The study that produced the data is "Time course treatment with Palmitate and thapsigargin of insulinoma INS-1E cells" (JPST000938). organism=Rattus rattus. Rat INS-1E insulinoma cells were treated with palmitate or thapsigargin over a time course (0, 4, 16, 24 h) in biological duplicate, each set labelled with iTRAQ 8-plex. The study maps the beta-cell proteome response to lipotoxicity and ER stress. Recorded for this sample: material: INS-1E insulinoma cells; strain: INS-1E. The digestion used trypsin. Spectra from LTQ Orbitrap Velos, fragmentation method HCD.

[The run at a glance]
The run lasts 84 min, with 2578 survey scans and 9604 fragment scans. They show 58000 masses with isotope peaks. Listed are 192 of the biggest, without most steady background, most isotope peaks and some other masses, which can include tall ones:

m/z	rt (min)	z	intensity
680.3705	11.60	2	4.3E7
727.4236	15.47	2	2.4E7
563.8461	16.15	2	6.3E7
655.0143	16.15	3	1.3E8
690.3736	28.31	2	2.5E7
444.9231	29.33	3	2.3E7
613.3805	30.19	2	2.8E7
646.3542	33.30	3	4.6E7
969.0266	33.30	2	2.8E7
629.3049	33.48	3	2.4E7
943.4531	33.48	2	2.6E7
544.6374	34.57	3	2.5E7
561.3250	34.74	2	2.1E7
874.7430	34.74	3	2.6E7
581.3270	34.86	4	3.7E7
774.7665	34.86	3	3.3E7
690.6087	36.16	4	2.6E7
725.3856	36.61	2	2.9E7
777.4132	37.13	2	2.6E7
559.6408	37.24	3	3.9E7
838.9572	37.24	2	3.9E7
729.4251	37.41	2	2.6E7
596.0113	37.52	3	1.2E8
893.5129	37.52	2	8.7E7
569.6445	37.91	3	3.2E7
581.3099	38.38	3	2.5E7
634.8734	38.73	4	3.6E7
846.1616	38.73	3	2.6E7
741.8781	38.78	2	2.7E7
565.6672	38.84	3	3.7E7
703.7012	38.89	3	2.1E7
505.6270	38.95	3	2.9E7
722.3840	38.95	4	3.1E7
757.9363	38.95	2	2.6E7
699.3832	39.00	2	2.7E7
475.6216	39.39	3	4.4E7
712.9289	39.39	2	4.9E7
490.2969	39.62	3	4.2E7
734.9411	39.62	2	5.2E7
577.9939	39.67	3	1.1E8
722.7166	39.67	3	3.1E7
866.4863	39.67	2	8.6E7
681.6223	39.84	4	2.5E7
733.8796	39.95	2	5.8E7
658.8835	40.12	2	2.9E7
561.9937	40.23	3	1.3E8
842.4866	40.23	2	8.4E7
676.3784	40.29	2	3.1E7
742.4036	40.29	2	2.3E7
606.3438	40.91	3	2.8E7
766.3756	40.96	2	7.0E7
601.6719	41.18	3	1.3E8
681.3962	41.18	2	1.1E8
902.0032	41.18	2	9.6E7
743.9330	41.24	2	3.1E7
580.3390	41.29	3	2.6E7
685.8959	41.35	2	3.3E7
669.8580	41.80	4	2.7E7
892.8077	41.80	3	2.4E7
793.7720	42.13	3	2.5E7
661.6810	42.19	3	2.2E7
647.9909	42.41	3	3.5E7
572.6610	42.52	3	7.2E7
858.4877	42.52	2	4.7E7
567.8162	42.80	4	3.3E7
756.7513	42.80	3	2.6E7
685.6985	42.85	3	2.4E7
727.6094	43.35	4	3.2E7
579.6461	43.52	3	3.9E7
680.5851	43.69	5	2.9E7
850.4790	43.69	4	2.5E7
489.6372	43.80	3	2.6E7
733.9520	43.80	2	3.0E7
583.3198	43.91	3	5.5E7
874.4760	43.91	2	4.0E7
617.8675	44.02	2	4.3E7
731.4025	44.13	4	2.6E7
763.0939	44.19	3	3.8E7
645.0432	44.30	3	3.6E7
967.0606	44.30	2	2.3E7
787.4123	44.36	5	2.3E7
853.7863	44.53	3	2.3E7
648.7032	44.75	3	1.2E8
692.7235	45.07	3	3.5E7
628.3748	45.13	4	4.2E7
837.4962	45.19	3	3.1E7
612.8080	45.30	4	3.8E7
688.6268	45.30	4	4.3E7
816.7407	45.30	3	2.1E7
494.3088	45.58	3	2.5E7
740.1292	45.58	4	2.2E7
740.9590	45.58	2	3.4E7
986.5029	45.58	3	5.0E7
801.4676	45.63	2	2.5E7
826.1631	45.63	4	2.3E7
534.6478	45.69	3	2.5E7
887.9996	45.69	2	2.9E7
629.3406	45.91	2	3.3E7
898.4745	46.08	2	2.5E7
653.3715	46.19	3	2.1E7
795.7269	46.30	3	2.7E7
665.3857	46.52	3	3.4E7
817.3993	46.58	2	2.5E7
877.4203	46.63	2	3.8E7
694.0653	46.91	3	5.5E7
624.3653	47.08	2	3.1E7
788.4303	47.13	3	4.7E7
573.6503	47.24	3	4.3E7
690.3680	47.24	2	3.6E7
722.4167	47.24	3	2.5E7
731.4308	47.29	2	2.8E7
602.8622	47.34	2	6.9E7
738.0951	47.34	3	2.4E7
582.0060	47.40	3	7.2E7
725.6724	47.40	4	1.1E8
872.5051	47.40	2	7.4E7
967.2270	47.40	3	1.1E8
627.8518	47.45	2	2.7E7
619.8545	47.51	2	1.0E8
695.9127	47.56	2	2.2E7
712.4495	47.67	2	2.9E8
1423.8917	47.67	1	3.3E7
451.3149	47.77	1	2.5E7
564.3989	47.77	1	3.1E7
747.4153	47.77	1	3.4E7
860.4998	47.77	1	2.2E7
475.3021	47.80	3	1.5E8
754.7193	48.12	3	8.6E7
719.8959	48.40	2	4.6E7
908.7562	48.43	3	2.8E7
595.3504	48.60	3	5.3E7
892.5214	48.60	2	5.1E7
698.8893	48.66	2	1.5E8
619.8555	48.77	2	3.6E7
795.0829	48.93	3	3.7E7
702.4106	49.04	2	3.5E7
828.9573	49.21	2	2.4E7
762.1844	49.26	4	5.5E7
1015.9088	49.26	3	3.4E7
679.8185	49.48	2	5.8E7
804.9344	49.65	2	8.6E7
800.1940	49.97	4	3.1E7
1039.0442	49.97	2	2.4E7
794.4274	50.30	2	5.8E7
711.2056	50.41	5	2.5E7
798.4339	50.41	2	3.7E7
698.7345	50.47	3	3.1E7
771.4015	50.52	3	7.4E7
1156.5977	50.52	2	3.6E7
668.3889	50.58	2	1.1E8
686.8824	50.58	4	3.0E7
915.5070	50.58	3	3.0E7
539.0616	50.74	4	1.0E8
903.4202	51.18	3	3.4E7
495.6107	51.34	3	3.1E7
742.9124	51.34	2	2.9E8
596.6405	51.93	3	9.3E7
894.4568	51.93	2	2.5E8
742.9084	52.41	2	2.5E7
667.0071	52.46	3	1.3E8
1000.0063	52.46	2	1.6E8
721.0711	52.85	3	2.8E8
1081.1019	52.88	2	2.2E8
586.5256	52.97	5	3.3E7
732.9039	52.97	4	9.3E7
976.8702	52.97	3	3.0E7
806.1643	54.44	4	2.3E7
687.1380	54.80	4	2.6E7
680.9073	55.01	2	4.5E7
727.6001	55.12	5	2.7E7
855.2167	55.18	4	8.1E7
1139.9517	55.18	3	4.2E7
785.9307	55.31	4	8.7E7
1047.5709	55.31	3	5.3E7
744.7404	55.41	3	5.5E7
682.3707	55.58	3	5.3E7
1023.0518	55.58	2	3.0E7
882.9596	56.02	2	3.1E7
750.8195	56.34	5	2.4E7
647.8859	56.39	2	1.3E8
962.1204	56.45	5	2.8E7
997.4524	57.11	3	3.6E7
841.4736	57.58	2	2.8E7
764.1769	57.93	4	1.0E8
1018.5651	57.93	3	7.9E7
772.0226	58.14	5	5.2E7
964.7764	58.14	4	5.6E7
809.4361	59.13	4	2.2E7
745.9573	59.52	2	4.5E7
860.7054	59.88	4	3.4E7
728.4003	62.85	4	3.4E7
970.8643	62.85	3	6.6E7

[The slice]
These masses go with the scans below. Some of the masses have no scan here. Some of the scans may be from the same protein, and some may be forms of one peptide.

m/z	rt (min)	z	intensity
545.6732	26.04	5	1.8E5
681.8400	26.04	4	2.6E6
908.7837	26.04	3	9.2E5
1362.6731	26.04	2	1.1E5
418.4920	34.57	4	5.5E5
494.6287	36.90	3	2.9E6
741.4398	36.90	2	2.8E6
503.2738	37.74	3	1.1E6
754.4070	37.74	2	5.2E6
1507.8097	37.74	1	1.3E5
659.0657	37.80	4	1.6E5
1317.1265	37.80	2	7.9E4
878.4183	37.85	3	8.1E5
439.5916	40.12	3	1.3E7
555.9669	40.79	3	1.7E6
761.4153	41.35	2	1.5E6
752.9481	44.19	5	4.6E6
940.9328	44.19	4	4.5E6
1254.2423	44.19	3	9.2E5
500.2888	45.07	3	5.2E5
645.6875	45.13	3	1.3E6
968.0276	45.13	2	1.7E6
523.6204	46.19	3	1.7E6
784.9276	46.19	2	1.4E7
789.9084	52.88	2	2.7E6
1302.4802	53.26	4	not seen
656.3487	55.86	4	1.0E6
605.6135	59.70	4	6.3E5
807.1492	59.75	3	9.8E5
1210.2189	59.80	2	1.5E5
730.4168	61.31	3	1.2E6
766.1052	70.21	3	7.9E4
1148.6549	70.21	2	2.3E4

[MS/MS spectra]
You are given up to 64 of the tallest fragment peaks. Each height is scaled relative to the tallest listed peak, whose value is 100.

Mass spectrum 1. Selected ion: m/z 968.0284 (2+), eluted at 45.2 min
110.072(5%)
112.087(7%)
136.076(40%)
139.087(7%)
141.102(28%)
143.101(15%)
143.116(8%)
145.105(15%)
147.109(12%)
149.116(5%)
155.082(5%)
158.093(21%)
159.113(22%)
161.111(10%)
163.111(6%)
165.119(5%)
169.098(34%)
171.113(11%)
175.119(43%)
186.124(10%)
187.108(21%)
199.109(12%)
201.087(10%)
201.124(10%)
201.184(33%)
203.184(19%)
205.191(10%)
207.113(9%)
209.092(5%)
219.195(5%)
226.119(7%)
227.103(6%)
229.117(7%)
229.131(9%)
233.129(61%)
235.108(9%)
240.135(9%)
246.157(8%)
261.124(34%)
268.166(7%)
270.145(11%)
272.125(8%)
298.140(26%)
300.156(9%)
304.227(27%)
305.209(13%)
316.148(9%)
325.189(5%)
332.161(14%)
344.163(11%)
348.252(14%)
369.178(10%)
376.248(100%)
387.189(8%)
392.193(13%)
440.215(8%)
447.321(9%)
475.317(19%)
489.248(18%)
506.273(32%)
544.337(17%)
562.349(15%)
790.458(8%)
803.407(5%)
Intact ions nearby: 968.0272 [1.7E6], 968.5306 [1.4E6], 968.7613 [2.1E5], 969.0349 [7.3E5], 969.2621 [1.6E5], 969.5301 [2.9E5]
Top candidate: [iTRAQ8plex]-AVSVEAAVTPAEPYAR
Reliability: 99%
Protein: Transmembrane protein 132A (Tmem132a, Q80WF4, Rattus norvegicus)
Peaks accounted for: b1 376.25, y1 175.12, imm(Y) 136.08, y4 506.27, internal PAE 298.14, y1-NH3 158.09, b2 475.32, y4-NH3 489.25, b3-H2O 544.34, b3 562.35, internal PYA 332.16, a1 348.25, y3-NH3 392.19, cleaved tag 305.21, internal TPA 270.15, y2-NH3 229.13, a2 447.32, internal VEA 300.16, internal SVE 316.15, internal SVEA 387.19, y2 246.16, b5 790.46, internal EAA 272.13, imm(R-NH3) 112.09, y7 803.41

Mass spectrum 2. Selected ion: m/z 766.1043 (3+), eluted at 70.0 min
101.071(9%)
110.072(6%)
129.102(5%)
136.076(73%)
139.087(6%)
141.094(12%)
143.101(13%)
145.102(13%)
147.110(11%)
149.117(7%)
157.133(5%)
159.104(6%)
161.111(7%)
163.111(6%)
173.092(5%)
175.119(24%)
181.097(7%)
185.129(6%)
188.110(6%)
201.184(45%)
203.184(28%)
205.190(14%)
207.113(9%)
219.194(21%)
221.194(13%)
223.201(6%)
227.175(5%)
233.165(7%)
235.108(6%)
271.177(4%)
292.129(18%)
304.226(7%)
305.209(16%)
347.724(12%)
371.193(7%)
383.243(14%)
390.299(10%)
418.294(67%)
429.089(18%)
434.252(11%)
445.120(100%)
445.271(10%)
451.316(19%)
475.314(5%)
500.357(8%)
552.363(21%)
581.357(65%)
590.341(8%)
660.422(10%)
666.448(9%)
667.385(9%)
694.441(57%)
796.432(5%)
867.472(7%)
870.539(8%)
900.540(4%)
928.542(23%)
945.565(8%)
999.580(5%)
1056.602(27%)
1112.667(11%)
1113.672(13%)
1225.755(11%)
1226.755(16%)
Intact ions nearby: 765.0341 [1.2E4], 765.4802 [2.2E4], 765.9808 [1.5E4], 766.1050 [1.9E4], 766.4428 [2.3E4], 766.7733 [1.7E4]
Top candidate: [iTRAQ8plex]-LYIAYQFLLAEDTK[iTRAQ8plex]
Reliability: 99%
Protein: Structural maintenance of chromosomes protein (Smc2, D4A5Q2, Rattus norvegicus)
Peaks accounted for: imm(Y) 136.08, b1 418.29, b2 581.36, b3 694.44, b6 1056.60, b5 928.54, y2 552.36, y1 451.32, cleaved tag 305.21, a1 390.30, y3 667.39, a3 666.45, imm(Q) 101.07, y5 867.47, y4 796.43, a5 900.54

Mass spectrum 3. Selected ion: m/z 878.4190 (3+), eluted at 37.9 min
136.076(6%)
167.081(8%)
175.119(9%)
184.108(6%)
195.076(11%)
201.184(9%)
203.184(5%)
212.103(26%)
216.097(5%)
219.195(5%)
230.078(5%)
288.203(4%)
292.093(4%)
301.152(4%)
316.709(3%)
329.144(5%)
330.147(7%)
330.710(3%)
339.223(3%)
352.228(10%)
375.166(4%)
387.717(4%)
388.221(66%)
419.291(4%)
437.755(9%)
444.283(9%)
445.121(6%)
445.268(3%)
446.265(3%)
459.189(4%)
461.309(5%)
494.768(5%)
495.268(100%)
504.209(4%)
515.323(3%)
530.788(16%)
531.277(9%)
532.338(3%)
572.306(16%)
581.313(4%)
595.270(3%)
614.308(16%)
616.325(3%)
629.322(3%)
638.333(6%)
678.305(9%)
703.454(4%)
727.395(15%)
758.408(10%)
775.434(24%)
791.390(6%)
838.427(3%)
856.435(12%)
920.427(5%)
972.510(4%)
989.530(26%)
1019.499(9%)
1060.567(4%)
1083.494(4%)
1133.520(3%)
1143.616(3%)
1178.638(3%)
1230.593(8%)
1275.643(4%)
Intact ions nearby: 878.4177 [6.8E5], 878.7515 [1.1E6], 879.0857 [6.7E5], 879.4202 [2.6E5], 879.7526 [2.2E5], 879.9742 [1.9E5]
Top candidate: [iTRAQ8plex]-RAQDVDATNPNYEIM[Oxidation]C[Carbamidomethyl]M[Oxidation]IR
Reliability: 99%
Protein: Kinesin-like protein KIF2A (Kif2a, Q9WV63, Rattus norvegicus)
Peaks accounted for: b6^2+ 495.27, b4^2+ 388.22, internal NP 212.10, b6 989.53, b4 775.43, b7^2+ 530.79, b8-H2O^2+ 572.31, b4-NH3 758.41, y1 175.12, b5^2+ 437.76, y4-CH4SO 531.28, y5-CH4SO 678.31, imm(Y) 136.08, y6-CH4SO 791.39, b9^2+ 638.33, internal NP-CO 184.11, y7-CH4SO 920.43, b1 461.31, internal TN 216.10, b6-NH3 972.51, b7 1060.57, y2 288.20, y8-CH4SO 1083.49, internal PNY 375.17, internal PNYE 504.21, b8^2+ 581.31, b9 1275.64, b8-H2O 1143.62, b9-H2O^2+ 629.32, b2-NH3 515.32, y4 595.27, b3^2+ 330.71

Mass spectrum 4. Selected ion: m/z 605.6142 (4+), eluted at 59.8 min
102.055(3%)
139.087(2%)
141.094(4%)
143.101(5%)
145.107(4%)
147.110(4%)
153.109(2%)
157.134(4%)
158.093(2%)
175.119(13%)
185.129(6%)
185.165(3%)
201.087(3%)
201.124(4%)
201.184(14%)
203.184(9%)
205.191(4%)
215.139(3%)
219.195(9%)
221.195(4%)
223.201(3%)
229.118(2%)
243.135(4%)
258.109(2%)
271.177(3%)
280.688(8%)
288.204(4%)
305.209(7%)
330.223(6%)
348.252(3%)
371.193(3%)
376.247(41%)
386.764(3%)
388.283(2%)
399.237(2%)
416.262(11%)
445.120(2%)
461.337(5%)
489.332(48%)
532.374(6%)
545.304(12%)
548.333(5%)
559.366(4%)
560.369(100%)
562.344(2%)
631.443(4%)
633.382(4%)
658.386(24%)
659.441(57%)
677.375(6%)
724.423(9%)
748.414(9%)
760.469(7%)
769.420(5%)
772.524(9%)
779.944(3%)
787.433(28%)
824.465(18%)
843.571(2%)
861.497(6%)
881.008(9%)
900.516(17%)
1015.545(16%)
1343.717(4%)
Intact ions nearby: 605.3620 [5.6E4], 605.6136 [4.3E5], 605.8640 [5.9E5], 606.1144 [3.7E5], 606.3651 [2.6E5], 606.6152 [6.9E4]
Top candidate: [iTRAQ8plex]-ALAVLAEK[iTRAQ8plex]DLELEQLR
Reliability: 99%
Protein: GRIP and coiled-coil domain-containing protein 1 (Gcc1, A6IEA5, Rattus norvegicus)
Peaks accounted for: b3 560.37, b4 659.44, b2 489.33, b1 376.25, y6 787.43, y5 658.39, y11^2+ 824.47, y7 900.52, y8 1015.55, y1 175.12, y4 545.30, y3 416.26, y12^2+ 881.01, internal AEK[iTRAQ8plex]D 748.41, b5 772.52, y9^2+ 724.42, b9^2+ 760.47, cleaved tag 305.21, a3 532.37, internal EK[iTRAQ8plex]D 677.38, internal LA 185.13, a2 461.34, y6-H2O 769.42, internal K[iTRAQ8plex]D 548.33, y2 288.20, internal LE 243.14, internal LA-CO 157.13, internal AEK[iTRAQ8plex] 633.38, internal DL-CO 201.12, a4 631.44, y10-H2O^2+ 779.94, internal LE-CO 215.14, imm(E) 102.06, internal AE 201.09, y2-NH3 271.18, a1 348.25, internal LEQ 371.19, internal EK[iTRAQ8plex] 562.34, y1-NH3 158.09, y3-NH3 399.24, internal DL 229.12, internal EQ 258.11

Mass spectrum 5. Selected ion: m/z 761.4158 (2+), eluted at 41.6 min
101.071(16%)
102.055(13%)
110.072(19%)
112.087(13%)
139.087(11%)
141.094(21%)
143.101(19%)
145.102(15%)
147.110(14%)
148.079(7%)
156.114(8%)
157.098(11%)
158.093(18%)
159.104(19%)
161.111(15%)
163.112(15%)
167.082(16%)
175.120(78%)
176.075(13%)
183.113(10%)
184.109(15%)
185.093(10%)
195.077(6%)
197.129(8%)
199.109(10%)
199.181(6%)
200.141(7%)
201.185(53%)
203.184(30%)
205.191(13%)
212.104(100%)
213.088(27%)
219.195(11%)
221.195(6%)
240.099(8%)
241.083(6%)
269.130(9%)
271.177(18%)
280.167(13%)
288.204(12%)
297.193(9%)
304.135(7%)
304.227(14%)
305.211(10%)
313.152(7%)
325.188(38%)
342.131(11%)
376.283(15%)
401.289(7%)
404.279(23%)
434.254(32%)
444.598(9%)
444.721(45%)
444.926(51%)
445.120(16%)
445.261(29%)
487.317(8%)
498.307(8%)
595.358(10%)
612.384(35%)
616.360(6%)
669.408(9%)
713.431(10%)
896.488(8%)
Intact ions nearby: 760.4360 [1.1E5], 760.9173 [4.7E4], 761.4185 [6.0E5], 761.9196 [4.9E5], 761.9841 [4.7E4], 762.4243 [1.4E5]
Top candidate: [iTRAQ8plex]-VM[Oxidation]EETPNILR
Reliability: 99%
Protein: Rab11 family-interacting protein 1 (Rab11fip1, Q3B7T9, Rattus norvegicus)
Peaks accounted for: y1 175.12, internal PNI 325.19, y5 612.38, b1 404.28, y1-NH3 158.09, y2-NH3 271.18, a1 376.28, imm(E) 102.06, imm(R-NH3) 112.09, y2 288.20, y6 713.43, cleaved tag 305.21, y5-NH3 595.36, b2-CH4SO 487.32, y4-NH3 498.31, internal TPN 313.15, y3 401.29, b3-CH4SO 616.36

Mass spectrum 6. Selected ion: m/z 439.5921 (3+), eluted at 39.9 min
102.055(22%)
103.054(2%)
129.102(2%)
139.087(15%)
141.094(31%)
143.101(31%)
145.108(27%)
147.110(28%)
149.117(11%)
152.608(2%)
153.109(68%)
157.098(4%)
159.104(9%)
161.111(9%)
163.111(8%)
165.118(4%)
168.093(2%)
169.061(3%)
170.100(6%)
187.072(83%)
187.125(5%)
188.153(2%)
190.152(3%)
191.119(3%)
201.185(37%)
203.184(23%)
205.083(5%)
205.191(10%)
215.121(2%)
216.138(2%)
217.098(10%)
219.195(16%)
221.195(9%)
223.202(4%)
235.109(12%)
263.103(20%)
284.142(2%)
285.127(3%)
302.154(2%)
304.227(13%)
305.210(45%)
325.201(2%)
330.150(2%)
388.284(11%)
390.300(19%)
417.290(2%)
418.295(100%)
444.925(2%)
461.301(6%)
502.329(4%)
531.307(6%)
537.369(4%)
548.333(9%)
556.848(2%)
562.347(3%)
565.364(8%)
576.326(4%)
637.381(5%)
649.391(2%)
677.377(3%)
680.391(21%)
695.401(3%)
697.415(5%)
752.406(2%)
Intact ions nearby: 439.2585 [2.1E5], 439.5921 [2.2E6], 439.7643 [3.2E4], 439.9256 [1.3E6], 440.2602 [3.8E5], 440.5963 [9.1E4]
Top candidate: unidentified

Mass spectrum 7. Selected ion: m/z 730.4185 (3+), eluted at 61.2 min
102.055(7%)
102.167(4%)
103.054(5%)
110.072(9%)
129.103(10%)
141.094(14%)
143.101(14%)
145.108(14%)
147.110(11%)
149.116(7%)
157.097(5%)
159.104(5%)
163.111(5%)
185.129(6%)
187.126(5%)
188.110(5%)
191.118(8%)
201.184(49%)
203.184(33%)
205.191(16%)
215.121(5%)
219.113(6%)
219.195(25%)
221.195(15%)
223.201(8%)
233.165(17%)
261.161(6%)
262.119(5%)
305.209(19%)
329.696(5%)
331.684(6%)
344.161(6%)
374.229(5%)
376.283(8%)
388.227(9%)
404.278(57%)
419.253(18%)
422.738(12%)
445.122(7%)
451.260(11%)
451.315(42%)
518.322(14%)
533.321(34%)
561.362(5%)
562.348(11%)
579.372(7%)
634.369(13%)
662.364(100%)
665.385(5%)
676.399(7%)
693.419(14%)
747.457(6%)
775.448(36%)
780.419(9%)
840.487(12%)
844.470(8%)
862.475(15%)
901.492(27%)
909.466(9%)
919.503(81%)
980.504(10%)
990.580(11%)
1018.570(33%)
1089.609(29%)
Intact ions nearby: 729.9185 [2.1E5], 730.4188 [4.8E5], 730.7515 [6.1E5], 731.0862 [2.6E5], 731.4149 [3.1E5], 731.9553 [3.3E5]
Top candidate: [iTRAQ8plex]-VEEISGVAFIFNQK[iTRAQ8plex]
Reliability: 99%
Protein: F-actin monooxygenase (Mical3, A0A8I6A4K7, Rattus norvegicus)
Peaks accounted for: b3 662.36, b6 919.50, b1 404.28, y1 451.32, b4 775.45, b2 533.32, b7 1018.57, b8 1089.61, b6-H2O 901.49, cleaved tag 305.21, internal FI-CO 233.17, b5 862.48, y3 693.42, a3 634.37, y4 840.49, y2-NH3 562.35, a7 990.58, internal GV-CO 129.10, b5-H2O 844.47, internal AF-CO 191.12, a1 376.28, imm(E) 102.06, y2 579.37, y3-NH3 676.40, internal AF 219.11, a4 747.46, internal FI 261.16, y2-H2O 561.36, internal FN 262.12, internal GV 157.10

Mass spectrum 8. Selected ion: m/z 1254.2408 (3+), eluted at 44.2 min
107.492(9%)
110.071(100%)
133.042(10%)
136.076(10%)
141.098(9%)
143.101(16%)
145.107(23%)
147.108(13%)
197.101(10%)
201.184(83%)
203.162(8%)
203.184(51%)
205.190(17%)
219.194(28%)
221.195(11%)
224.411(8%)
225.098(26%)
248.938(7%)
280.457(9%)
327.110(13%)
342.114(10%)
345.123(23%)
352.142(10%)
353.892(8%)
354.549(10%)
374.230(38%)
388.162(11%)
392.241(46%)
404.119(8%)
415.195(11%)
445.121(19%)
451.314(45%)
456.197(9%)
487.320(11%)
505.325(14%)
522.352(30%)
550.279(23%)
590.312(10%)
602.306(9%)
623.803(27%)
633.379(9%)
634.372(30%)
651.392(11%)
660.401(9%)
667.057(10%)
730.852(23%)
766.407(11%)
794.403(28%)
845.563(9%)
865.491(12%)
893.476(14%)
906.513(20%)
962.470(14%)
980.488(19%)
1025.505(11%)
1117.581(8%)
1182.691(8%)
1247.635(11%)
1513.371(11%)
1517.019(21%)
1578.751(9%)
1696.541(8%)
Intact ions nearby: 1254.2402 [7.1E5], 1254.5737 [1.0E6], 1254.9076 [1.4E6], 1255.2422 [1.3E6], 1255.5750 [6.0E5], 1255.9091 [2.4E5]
Top candidate: [iTRAQ8plex]-SLEC[Carbamidomethyl]VSHEVDSHYC[Carbamidomethyl]PSC[Carbamidomethyl]LENM[Oxidation]PSAEAK[iTRAQ8plex]
Reliability: 99%
Protein: Dynactin subunit 4 (Dctn4, Q9QUR2, Rattus norvegicus)
Peaks accounted for: imm(H) 110.07, b1 392.24, y1 451.31, y2 522.35, b3 634.37, b4 794.40, b8^2+ 623.80, internal SH 225.10, b7-H2O^2+ 550.28, b10^2+ 730.85, internal C[Carbamidomethyl]PS 345.12, y6 906.51, b6 980.49, b2 505.33, b5 893.48, b6-H2O 962.47, internal C[Carbamidomethyl]PS-H2O 327.11, internal SHY 388.16, a4 766.41, y3 651.39, b2-H2O 487.32, imm(C(cam)) 133.04, imm(Y) 136.08, internal SH-CO 197.10, y3-H2O 633.38

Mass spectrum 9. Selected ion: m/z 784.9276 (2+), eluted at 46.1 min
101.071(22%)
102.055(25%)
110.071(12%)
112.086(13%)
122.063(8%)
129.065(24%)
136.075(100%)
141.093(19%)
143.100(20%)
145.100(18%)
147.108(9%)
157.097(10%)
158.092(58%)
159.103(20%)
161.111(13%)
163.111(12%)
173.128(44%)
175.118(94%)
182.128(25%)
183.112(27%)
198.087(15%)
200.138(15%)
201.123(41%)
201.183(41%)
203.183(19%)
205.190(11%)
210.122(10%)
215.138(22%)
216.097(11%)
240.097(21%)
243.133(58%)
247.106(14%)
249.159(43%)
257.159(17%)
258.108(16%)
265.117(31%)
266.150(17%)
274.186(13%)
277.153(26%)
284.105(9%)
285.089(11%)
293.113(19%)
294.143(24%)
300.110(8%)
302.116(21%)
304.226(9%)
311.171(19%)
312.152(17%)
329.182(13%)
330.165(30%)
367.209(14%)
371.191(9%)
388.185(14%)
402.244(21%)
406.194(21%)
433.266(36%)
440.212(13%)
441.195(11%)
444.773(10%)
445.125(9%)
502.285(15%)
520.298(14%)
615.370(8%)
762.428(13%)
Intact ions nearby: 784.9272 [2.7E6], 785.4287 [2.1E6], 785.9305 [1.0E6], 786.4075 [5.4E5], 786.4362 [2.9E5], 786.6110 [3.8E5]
Top candidate: [iTRAQ8plex]-QSLEYLEQVR
Reliability: 99%
Protein: GTP-binding protein 4 (rCG_30555, A6KN11, Rattus norvegicus)
Peaks accounted for: imm(Y) 136.08, y1 175.12, y1-NH3 158.09, b1 433.27, internal SLE 330.17, imm(E) 102.06, imm(Q) 101.07, y3 402.24, internal LEY 406.19, y2-NH3 257.16, internal SLE-H2O 312.15, b2-H2O 502.29, internal LEY-H2O 388.19, b2 520.30, b4 762.43, imm(R-NH3) 112.09, y2 274.19, internal LEQ 371.19, b3-H2O 615.37

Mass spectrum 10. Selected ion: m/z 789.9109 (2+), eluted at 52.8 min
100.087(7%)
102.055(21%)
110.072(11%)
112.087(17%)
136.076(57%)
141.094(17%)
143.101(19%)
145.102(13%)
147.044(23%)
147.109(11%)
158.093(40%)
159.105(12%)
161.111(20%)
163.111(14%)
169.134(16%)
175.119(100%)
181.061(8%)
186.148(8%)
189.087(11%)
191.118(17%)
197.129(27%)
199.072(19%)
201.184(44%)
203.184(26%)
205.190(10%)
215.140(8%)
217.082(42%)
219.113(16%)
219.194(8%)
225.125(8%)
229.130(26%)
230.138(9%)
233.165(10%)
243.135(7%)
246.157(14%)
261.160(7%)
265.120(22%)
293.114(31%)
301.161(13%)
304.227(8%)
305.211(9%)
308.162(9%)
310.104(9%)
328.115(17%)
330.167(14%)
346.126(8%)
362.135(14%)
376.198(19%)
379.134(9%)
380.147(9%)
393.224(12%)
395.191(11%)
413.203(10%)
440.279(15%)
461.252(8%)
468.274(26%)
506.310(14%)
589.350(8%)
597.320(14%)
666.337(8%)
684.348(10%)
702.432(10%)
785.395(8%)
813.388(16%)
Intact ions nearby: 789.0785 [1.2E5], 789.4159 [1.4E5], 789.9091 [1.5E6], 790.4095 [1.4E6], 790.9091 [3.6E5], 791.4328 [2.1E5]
Top candidate: [iTRAQ8plex]-YESELM[Oxidation]IFAR
Reliability: 99%
Protein: F-actin monooxygenase (Mical3, A0A8I6A4K7, Rattus norvegicus)
Peaks accounted for: y1 175.12, imm(Y) 136.08, y1-NH3 158.09, b1 468.27, y2-NH3 229.13, imm(E) 102.06, y3-NH3 376.20, internal ESE-H2O 328.12, imm(R-NH3) 112.09, b4 813.39, a1 440.28, internal SEL 330.17, y4 506.31, b2 597.32, y2 246.16, y3 393.22, b3 684.35, y6-CH4SO 702.43, cleaved tag 305.21, internal ESE 346.13, y5-CH4SO 589.35, a4 785.40, b3-H2O 666.34

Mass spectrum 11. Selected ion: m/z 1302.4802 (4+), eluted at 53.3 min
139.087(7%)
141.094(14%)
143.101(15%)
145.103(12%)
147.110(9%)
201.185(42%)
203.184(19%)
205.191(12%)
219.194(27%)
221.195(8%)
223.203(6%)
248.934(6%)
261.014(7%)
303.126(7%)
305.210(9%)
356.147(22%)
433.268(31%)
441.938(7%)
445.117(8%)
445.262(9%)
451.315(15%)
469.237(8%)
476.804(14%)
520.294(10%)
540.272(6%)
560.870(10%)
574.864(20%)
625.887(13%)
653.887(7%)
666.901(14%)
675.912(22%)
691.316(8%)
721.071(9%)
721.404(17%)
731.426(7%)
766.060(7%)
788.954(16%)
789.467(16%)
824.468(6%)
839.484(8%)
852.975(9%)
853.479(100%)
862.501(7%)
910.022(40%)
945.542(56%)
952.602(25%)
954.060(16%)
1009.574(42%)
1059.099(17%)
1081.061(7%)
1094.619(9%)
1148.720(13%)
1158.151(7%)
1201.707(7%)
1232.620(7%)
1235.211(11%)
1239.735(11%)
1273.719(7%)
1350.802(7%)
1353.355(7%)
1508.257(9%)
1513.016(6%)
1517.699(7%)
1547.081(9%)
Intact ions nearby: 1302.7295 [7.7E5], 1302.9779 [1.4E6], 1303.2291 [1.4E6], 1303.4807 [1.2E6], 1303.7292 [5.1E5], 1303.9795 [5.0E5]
Top candidate: [iTRAQ8plex]-QSK[iTRAQ8plex]PVTTPEEIAQVATISANGDK[iTRAQ8plex]DIGNIISDAM[Oxidation]K[iTRAQ8plex]K[iTRAQ8plex]
Reliability: 90%
Protein: 60 kDa heat shock protein, mitochondrial (Hspd1, P63039, Rattus norvegicus)
Peaks accounted for: b10^2+ 853.48, b12^2+ 945.54, b13^2+ 1009.57, b11^2+ 910.02, b1 433.27, b3 952.60, b7^2+ 675.91, internal PEE 356.15, b5^2+ 574.86, b14^2+ 1059.10, b9^2+ 788.95, b9^2+ iso1 789.47, y1 451.32, b7-H2O^2+ 666.90, b3^2+ 476.80, b5 1148.72, y6-CH4SO 1239.74, b2 520.29, cleaved tag 305.21, b15^2+ 1094.62, b7 1350.80, b17^2+ 1201.71, internal PEEIA 540.27

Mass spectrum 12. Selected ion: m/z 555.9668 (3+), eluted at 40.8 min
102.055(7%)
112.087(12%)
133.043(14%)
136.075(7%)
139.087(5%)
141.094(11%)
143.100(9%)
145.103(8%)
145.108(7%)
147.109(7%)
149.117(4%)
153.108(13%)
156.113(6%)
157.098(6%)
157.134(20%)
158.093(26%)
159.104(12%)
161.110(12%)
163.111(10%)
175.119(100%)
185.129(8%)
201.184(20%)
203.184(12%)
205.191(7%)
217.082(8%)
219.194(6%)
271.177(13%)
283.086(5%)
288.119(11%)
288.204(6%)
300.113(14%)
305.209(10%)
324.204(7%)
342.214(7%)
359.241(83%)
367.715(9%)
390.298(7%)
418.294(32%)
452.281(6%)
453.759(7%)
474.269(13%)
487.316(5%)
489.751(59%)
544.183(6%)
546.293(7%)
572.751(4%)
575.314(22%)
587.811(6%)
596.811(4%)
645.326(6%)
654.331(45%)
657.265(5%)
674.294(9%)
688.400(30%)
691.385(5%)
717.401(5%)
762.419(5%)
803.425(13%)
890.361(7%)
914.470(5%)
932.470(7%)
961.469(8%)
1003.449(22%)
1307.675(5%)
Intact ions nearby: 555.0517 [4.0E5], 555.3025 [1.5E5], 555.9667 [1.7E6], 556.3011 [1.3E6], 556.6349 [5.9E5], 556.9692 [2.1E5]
Top candidate: [iTRAQ8plex]-IC[Carbamidomethyl]REDLTDAIR
Reliability: 99%
Protein: Similar to RIKEN cDNA 9330182L06 (Predicted), isoform CRA_a (Elapor2, A6K224, Rattus norvegicus)
Peaks accounted for: y1 175.12, y3 359.24, b5^2+ 489.75, b8^2+ 654.33, b1 418.29, y6 688.40, y1-NH3 158.09, y5 575.31, internal AI-CO 157.13, imm(C(cam)) 133.04, y2-NH3 271.18, y7 803.43, y4 474.27, imm(R-NH3) 112.09, internal TDA 288.12, cleaved tag 305.21, b3^2+ 367.72, internal TD 217.08, b5-NH3 961.47, internal AI 185.13, a1 390.30, b6^2+ 546.29, y3-NH3 342.21, y8 932.47, imm(E) 102.06, b7-H2O^2+ 587.81, y2 288.20, b8-H2O^2+ 645.33, b8 1307.68, b3-NH3 717.40, y8-H2O 914.47, b7^2+ 596.81

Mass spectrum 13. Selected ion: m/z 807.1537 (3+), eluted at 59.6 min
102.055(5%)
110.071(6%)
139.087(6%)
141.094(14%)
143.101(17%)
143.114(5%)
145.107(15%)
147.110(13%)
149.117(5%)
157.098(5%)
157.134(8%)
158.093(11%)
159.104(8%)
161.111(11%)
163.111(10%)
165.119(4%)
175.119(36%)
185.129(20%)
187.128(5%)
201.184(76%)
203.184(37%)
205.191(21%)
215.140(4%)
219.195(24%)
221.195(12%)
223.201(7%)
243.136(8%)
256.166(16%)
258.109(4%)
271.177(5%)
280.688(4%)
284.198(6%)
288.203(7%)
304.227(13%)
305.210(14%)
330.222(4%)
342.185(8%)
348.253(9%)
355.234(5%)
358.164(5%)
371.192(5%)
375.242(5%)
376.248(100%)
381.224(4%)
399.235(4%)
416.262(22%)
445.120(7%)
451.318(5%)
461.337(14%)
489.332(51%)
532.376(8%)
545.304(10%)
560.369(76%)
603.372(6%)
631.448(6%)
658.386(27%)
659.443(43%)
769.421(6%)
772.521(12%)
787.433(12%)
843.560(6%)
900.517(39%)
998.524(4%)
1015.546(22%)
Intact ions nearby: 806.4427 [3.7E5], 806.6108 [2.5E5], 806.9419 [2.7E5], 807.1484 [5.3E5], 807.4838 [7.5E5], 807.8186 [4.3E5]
Same neutral mass as scan 4, at another charge and at about the same time. The peaks in common include scan 4's y1, y2, y3, y4, y5, y6, y7 and y8.
Top candidate: [iTRAQ8plex]-ALAVLAEK[iTRAQ8plex]DLELEQLR
Reliability: 90%
Protein: GRIP and coiled-coil domain-containing protein 1 (Gcc1, A6IEA5, Rattus norvegicus)
Peaks accounted for: b1 376.25, b3 560.37, b2 489.33, b4 659.44, y7 900.52, y1 175.12, y5 658.39, y8 1015.55, y3 416.26, internal LA 185.13, a2 461.34, cleaved tag 305.21, y6 787.43, b5 772.52, y1-NH3 158.09, y4 545.30, a1 348.25, internal LA-CO 157.13, internal LE 243.14, a3 532.38, y2 288.20, internal LAV 284.20, b6 843.56, y6-H2O 769.42, a4 631.45, y2-NH3 271.18, imm(E) 102.06, internal LEQ 371.19, internal DLE 358.16, internal AVLA 355.23, y3-NH3 399.24, internal LE-CO 215.14, internal EQ 258.11, y8-NH3 998.52

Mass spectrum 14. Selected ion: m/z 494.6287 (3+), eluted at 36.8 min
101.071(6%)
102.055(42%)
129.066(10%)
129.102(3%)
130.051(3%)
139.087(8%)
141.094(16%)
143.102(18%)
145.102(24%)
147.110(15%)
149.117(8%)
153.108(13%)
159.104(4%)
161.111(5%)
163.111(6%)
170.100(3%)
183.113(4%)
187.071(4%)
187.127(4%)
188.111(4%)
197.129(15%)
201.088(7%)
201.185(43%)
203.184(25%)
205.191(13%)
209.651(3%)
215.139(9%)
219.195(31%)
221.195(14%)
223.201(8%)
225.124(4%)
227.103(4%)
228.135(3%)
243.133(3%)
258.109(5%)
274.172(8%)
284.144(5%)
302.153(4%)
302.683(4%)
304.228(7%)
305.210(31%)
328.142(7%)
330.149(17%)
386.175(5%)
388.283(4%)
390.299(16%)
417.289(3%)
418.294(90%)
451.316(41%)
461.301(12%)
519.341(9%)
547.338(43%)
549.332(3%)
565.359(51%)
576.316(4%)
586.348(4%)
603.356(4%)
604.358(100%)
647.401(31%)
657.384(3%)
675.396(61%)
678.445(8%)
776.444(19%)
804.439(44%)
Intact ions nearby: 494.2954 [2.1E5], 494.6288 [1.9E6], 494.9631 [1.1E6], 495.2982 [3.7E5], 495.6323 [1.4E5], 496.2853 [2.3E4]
Top candidate: [iTRAQ8plex]-LEGAEINK[iTRAQ8plex]
Reliability: 99%
Protein: Kinesin-like protein KIF2A (Kif2a, Q9WV63, Rattus norvegicus) (or a close relative)
Peaks accounted for: b3 604.36, b1 418.29, b4 675.40, y2 565.36, b5 804.44, b2 547.34, imm(E) 102.06, y1 451.32, a4 647.40, cleaved tag 305.21, a5 776.44, a1 390.30, internal GA 129.07, a2 519.34, internal EI-CO 215.14, y3 678.45, internal AE 201.09, internal GA-CO 101.07, internal EGA 258.11, internal EG 187.07, internal EI-H2O 225.12, b3-H2O 586.35, internal EI 243.13, internal IN 228.14, b4-H2O 657.38

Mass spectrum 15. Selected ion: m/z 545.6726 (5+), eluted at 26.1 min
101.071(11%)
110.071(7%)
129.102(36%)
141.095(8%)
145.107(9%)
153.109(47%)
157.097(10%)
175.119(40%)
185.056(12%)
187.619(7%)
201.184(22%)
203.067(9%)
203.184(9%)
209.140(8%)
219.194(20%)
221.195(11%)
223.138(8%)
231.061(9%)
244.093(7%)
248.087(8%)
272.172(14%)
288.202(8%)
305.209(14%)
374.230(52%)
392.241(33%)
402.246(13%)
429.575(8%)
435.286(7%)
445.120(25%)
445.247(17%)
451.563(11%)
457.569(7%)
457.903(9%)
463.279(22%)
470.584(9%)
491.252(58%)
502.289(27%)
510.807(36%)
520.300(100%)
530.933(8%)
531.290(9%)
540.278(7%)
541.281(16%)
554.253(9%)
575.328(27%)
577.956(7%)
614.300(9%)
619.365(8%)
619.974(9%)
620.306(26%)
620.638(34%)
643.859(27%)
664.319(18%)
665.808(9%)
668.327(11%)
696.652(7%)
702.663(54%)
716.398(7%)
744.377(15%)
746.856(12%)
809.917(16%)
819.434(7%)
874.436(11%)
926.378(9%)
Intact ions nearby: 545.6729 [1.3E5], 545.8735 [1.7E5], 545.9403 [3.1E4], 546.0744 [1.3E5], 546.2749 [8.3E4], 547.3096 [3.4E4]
Top candidate: [iTRAQ8plex]-SAGVDDQENW[Dioxidation]HEGK[iTRAQ8plex]ENIR
Reliability: 85%
Other contenders: anything else, probability 15%
Protein: Cytosol aminopeptidase (Lap3, Q68FS4, Rattus norvegicus)
Peaks accounted for: b3 520.30, y14^3+ 702.66, y1 175.12, internal GV-CO 129.10, y6^2+ 510.81, b1 392.24, b3-H2O 502.29, y8^2+ 643.86, y7^2+ 575.33, b2 463.28, y13^3+ 664.32, y10^2+ 809.92, y9-NH3^2+ 744.38, cleaved tag 305.21, y3 402.25, imm(Q) 101.07, y11^2+ 874.44, internal GV 157.10, y4 531.29, internal DD 231.06, internal DD-CO 203.07, b4 619.37, y8^3+ 429.58, y2 288.20, imm(H) 110.07, y10^3+ 540.28, a2 435.29, internal DQ 244.09, b5-H2O 716.40

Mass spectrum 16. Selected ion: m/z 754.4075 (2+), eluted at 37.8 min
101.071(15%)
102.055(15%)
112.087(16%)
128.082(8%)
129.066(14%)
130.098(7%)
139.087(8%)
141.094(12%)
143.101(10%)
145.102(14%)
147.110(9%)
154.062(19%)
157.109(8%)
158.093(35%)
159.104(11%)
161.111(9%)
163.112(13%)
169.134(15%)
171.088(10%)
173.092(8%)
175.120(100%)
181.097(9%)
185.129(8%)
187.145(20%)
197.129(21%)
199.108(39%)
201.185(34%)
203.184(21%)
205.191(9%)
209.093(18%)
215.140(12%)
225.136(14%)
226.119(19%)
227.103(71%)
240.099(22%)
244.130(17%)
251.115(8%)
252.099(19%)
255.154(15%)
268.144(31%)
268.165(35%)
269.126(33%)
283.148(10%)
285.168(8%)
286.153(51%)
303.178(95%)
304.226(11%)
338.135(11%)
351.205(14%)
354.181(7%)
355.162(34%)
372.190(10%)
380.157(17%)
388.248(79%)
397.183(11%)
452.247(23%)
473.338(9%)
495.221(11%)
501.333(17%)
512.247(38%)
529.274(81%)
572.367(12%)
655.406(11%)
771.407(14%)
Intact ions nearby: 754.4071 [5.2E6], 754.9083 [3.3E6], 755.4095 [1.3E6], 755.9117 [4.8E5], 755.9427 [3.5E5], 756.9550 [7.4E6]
Top candidate: [iTRAQ8plex]-M[Oxidation]LATLEPEQR
Reliability: 99%
Protein: Delta-1-pyrroline-5-carboxylate synthase (Aldh18a1, A0A8I6AAN3, Rattus norvegicus)
Peaks accounted for: y1 175.12, y2 303.18, y4 529.27, y2-NH3 286.15, y4-NH3 512.25, y1-NH3 158.09, internal PEQ 355.16, b1 452.25, b2-CH4SO 501.33, imm(R-NH3) 112.09, imm(Q) 101.07, imm(E) 102.06, y6 771.41, b3-CH4SO 572.37, y1-H2O 157.11, y2-H2O 285.17

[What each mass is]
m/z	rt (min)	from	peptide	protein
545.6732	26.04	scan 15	[iTRAQ8plex]-SAGVDDQENW[Dioxidation]HEGK[iTRAQ8plex]ENIR	Lap3
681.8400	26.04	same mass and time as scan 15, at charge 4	[iTRAQ8plex]-SAGVDDQENW[Dioxidation]HEGK[iTRAQ8plex]ENIR	Lap3
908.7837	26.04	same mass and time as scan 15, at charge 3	[iTRAQ8plex]-SAGVDDQENW[Dioxidation]HEGK[iTRAQ8plex]ENIR	Lap3
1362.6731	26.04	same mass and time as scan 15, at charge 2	[iTRAQ8plex]-SAGVDDQENW[Dioxidation]HEGK[iTRAQ8plex]ENIR	Lap3
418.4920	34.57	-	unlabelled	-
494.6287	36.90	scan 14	[iTRAQ8plex]-LEGAEINK[iTRAQ8plex]	Kif2a (or a close relative)
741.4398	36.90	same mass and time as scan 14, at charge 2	[iTRAQ8plex]-LEGAEINK[iTRAQ8plex]	Kif2a (or a close relative)
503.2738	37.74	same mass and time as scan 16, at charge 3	[iTRAQ8plex]-M[Oxidation]LATLEPEQR	Aldh18a1
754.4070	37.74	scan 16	[iTRAQ8plex]-M[Oxidation]LATLEPEQR	Aldh18a1
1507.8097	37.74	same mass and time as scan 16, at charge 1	[iTRAQ8plex]-M[Oxidation]LATLEPEQR	Aldh18a1
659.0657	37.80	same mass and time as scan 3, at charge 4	[iTRAQ8plex]-RAQDVDATNPNYEIM[Oxidation]C[Carbamidomethyl]M[Oxidation]IR	Kif2a
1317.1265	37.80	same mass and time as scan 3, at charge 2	[iTRAQ8plex]-RAQDVDATNPNYEIM[Oxidation]C[Carbamidomethyl]M[Oxidation]IR	Kif2a
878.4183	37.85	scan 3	[iTRAQ8plex]-RAQDVDATNPNYEIM[Oxidation]C[Carbamidomethyl]M[Oxidation]IR	Kif2a
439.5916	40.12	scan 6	unlabelled	-
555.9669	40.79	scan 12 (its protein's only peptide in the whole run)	[iTRAQ8plex]-IC[Carbamidomethyl]REDLTDAIR	Elapor2 (rests on one peptide)
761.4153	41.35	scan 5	[iTRAQ8plex]-VM[Oxidation]EETPNILR	Rab11fip1
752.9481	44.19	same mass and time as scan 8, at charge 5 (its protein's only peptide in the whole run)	[iTRAQ8plex]-SLEC[Carbamidomethyl]VSHEVDSHYC[Carbamidomethyl]PSC[Carbamidomethyl]LENM[Oxidation]PSAEAK[iTRAQ8plex]	Dctn4 (rests on one peptide)
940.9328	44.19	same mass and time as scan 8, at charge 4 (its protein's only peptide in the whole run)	[iTRAQ8plex]-SLEC[Carbamidomethyl]VSHEVDSHYC[Carbamidomethyl]PSC[Carbamidomethyl]LENM[Oxidation]PSAEAK[iTRAQ8plex]	Dctn4 (rests on one peptide)
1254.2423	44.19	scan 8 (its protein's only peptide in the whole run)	[iTRAQ8plex]-SLEC[Carbamidomethyl]VSHEVDSHYC[Carbamidomethyl]PSC[Carbamidomethyl]LENM[Oxidation]PSAEAK[iTRAQ8plex]	Dctn4 (rests on one peptide)
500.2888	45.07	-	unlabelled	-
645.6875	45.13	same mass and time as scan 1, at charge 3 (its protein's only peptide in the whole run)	[iTRAQ8plex]-AVSVEAAVTPAEPYAR	Tmem132a (rests on one peptide)
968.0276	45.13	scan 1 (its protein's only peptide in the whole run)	[iTRAQ8plex]-AVSVEAAVTPAEPYAR	Tmem132a (rests on one peptide)
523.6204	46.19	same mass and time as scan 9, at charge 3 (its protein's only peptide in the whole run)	[iTRAQ8plex]-QSLEYLEQVR	GTP-binding protein 4 (A6KN11) (rests on one peptide)
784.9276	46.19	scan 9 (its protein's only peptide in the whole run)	[iTRAQ8plex]-QSLEYLEQVR	GTP-binding protein 4 (A6KN11) (rests on one peptide)
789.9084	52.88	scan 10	[iTRAQ8plex]-YESELM[Oxidation]IFAR	Mical3
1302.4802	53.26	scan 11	[iTRAQ8plex]-QSK[iTRAQ8plex]PVTTPEEIAQVATISANGDK[iTRAQ8plex]DIGNIISDAM[Oxidation]K[iTRAQ8plex]K[iTRAQ8plex]	Hspd1
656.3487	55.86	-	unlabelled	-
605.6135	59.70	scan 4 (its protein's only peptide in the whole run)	[iTRAQ8plex]-ALAVLAEK[iTRAQ8plex]DLELEQLR	Gcc1 (rests on one peptide)
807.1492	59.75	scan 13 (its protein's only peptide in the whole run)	[iTRAQ8plex]-ALAVLAEK[iTRAQ8plex]DLELEQLR	Gcc1 (rests on one peptide)
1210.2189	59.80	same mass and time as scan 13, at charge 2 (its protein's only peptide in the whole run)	[iTRAQ8plex]-ALAVLAEK[iTRAQ8plex]DLELEQLR	Gcc1 (rests on one peptide)
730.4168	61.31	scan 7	[iTRAQ8plex]-VEEISGVAFIFNQK[iTRAQ8plex]	Mical3
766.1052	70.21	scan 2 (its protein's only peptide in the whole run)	[iTRAQ8plex]-LYIAYQFLLAEDTK[iTRAQ8plex]	Smc2 (rests on one peptide)
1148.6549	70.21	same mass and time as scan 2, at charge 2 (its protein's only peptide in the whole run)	[iTRAQ8plex]-LYIAYQFLLAEDTK[iTRAQ8plex]	Smc2 (rests on one peptide)

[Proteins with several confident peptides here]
- Scans 3 and 14: 2 peptides of Kinesin-like protein KIF2A (Kif2a, Q9WV63, Rattus norvegicus). These scans cover residues 183-201 and 475-482 of its 705 residues. 1 of the peptides could also come from a close relative.
- Scans 7 and 10: 2 peptides of F-actin monooxygenase (Mical3, A0A8I6A4K7, Rattus norvegicus). These scans cover residues 260-273 and 2108-2117 of its 2200 residues.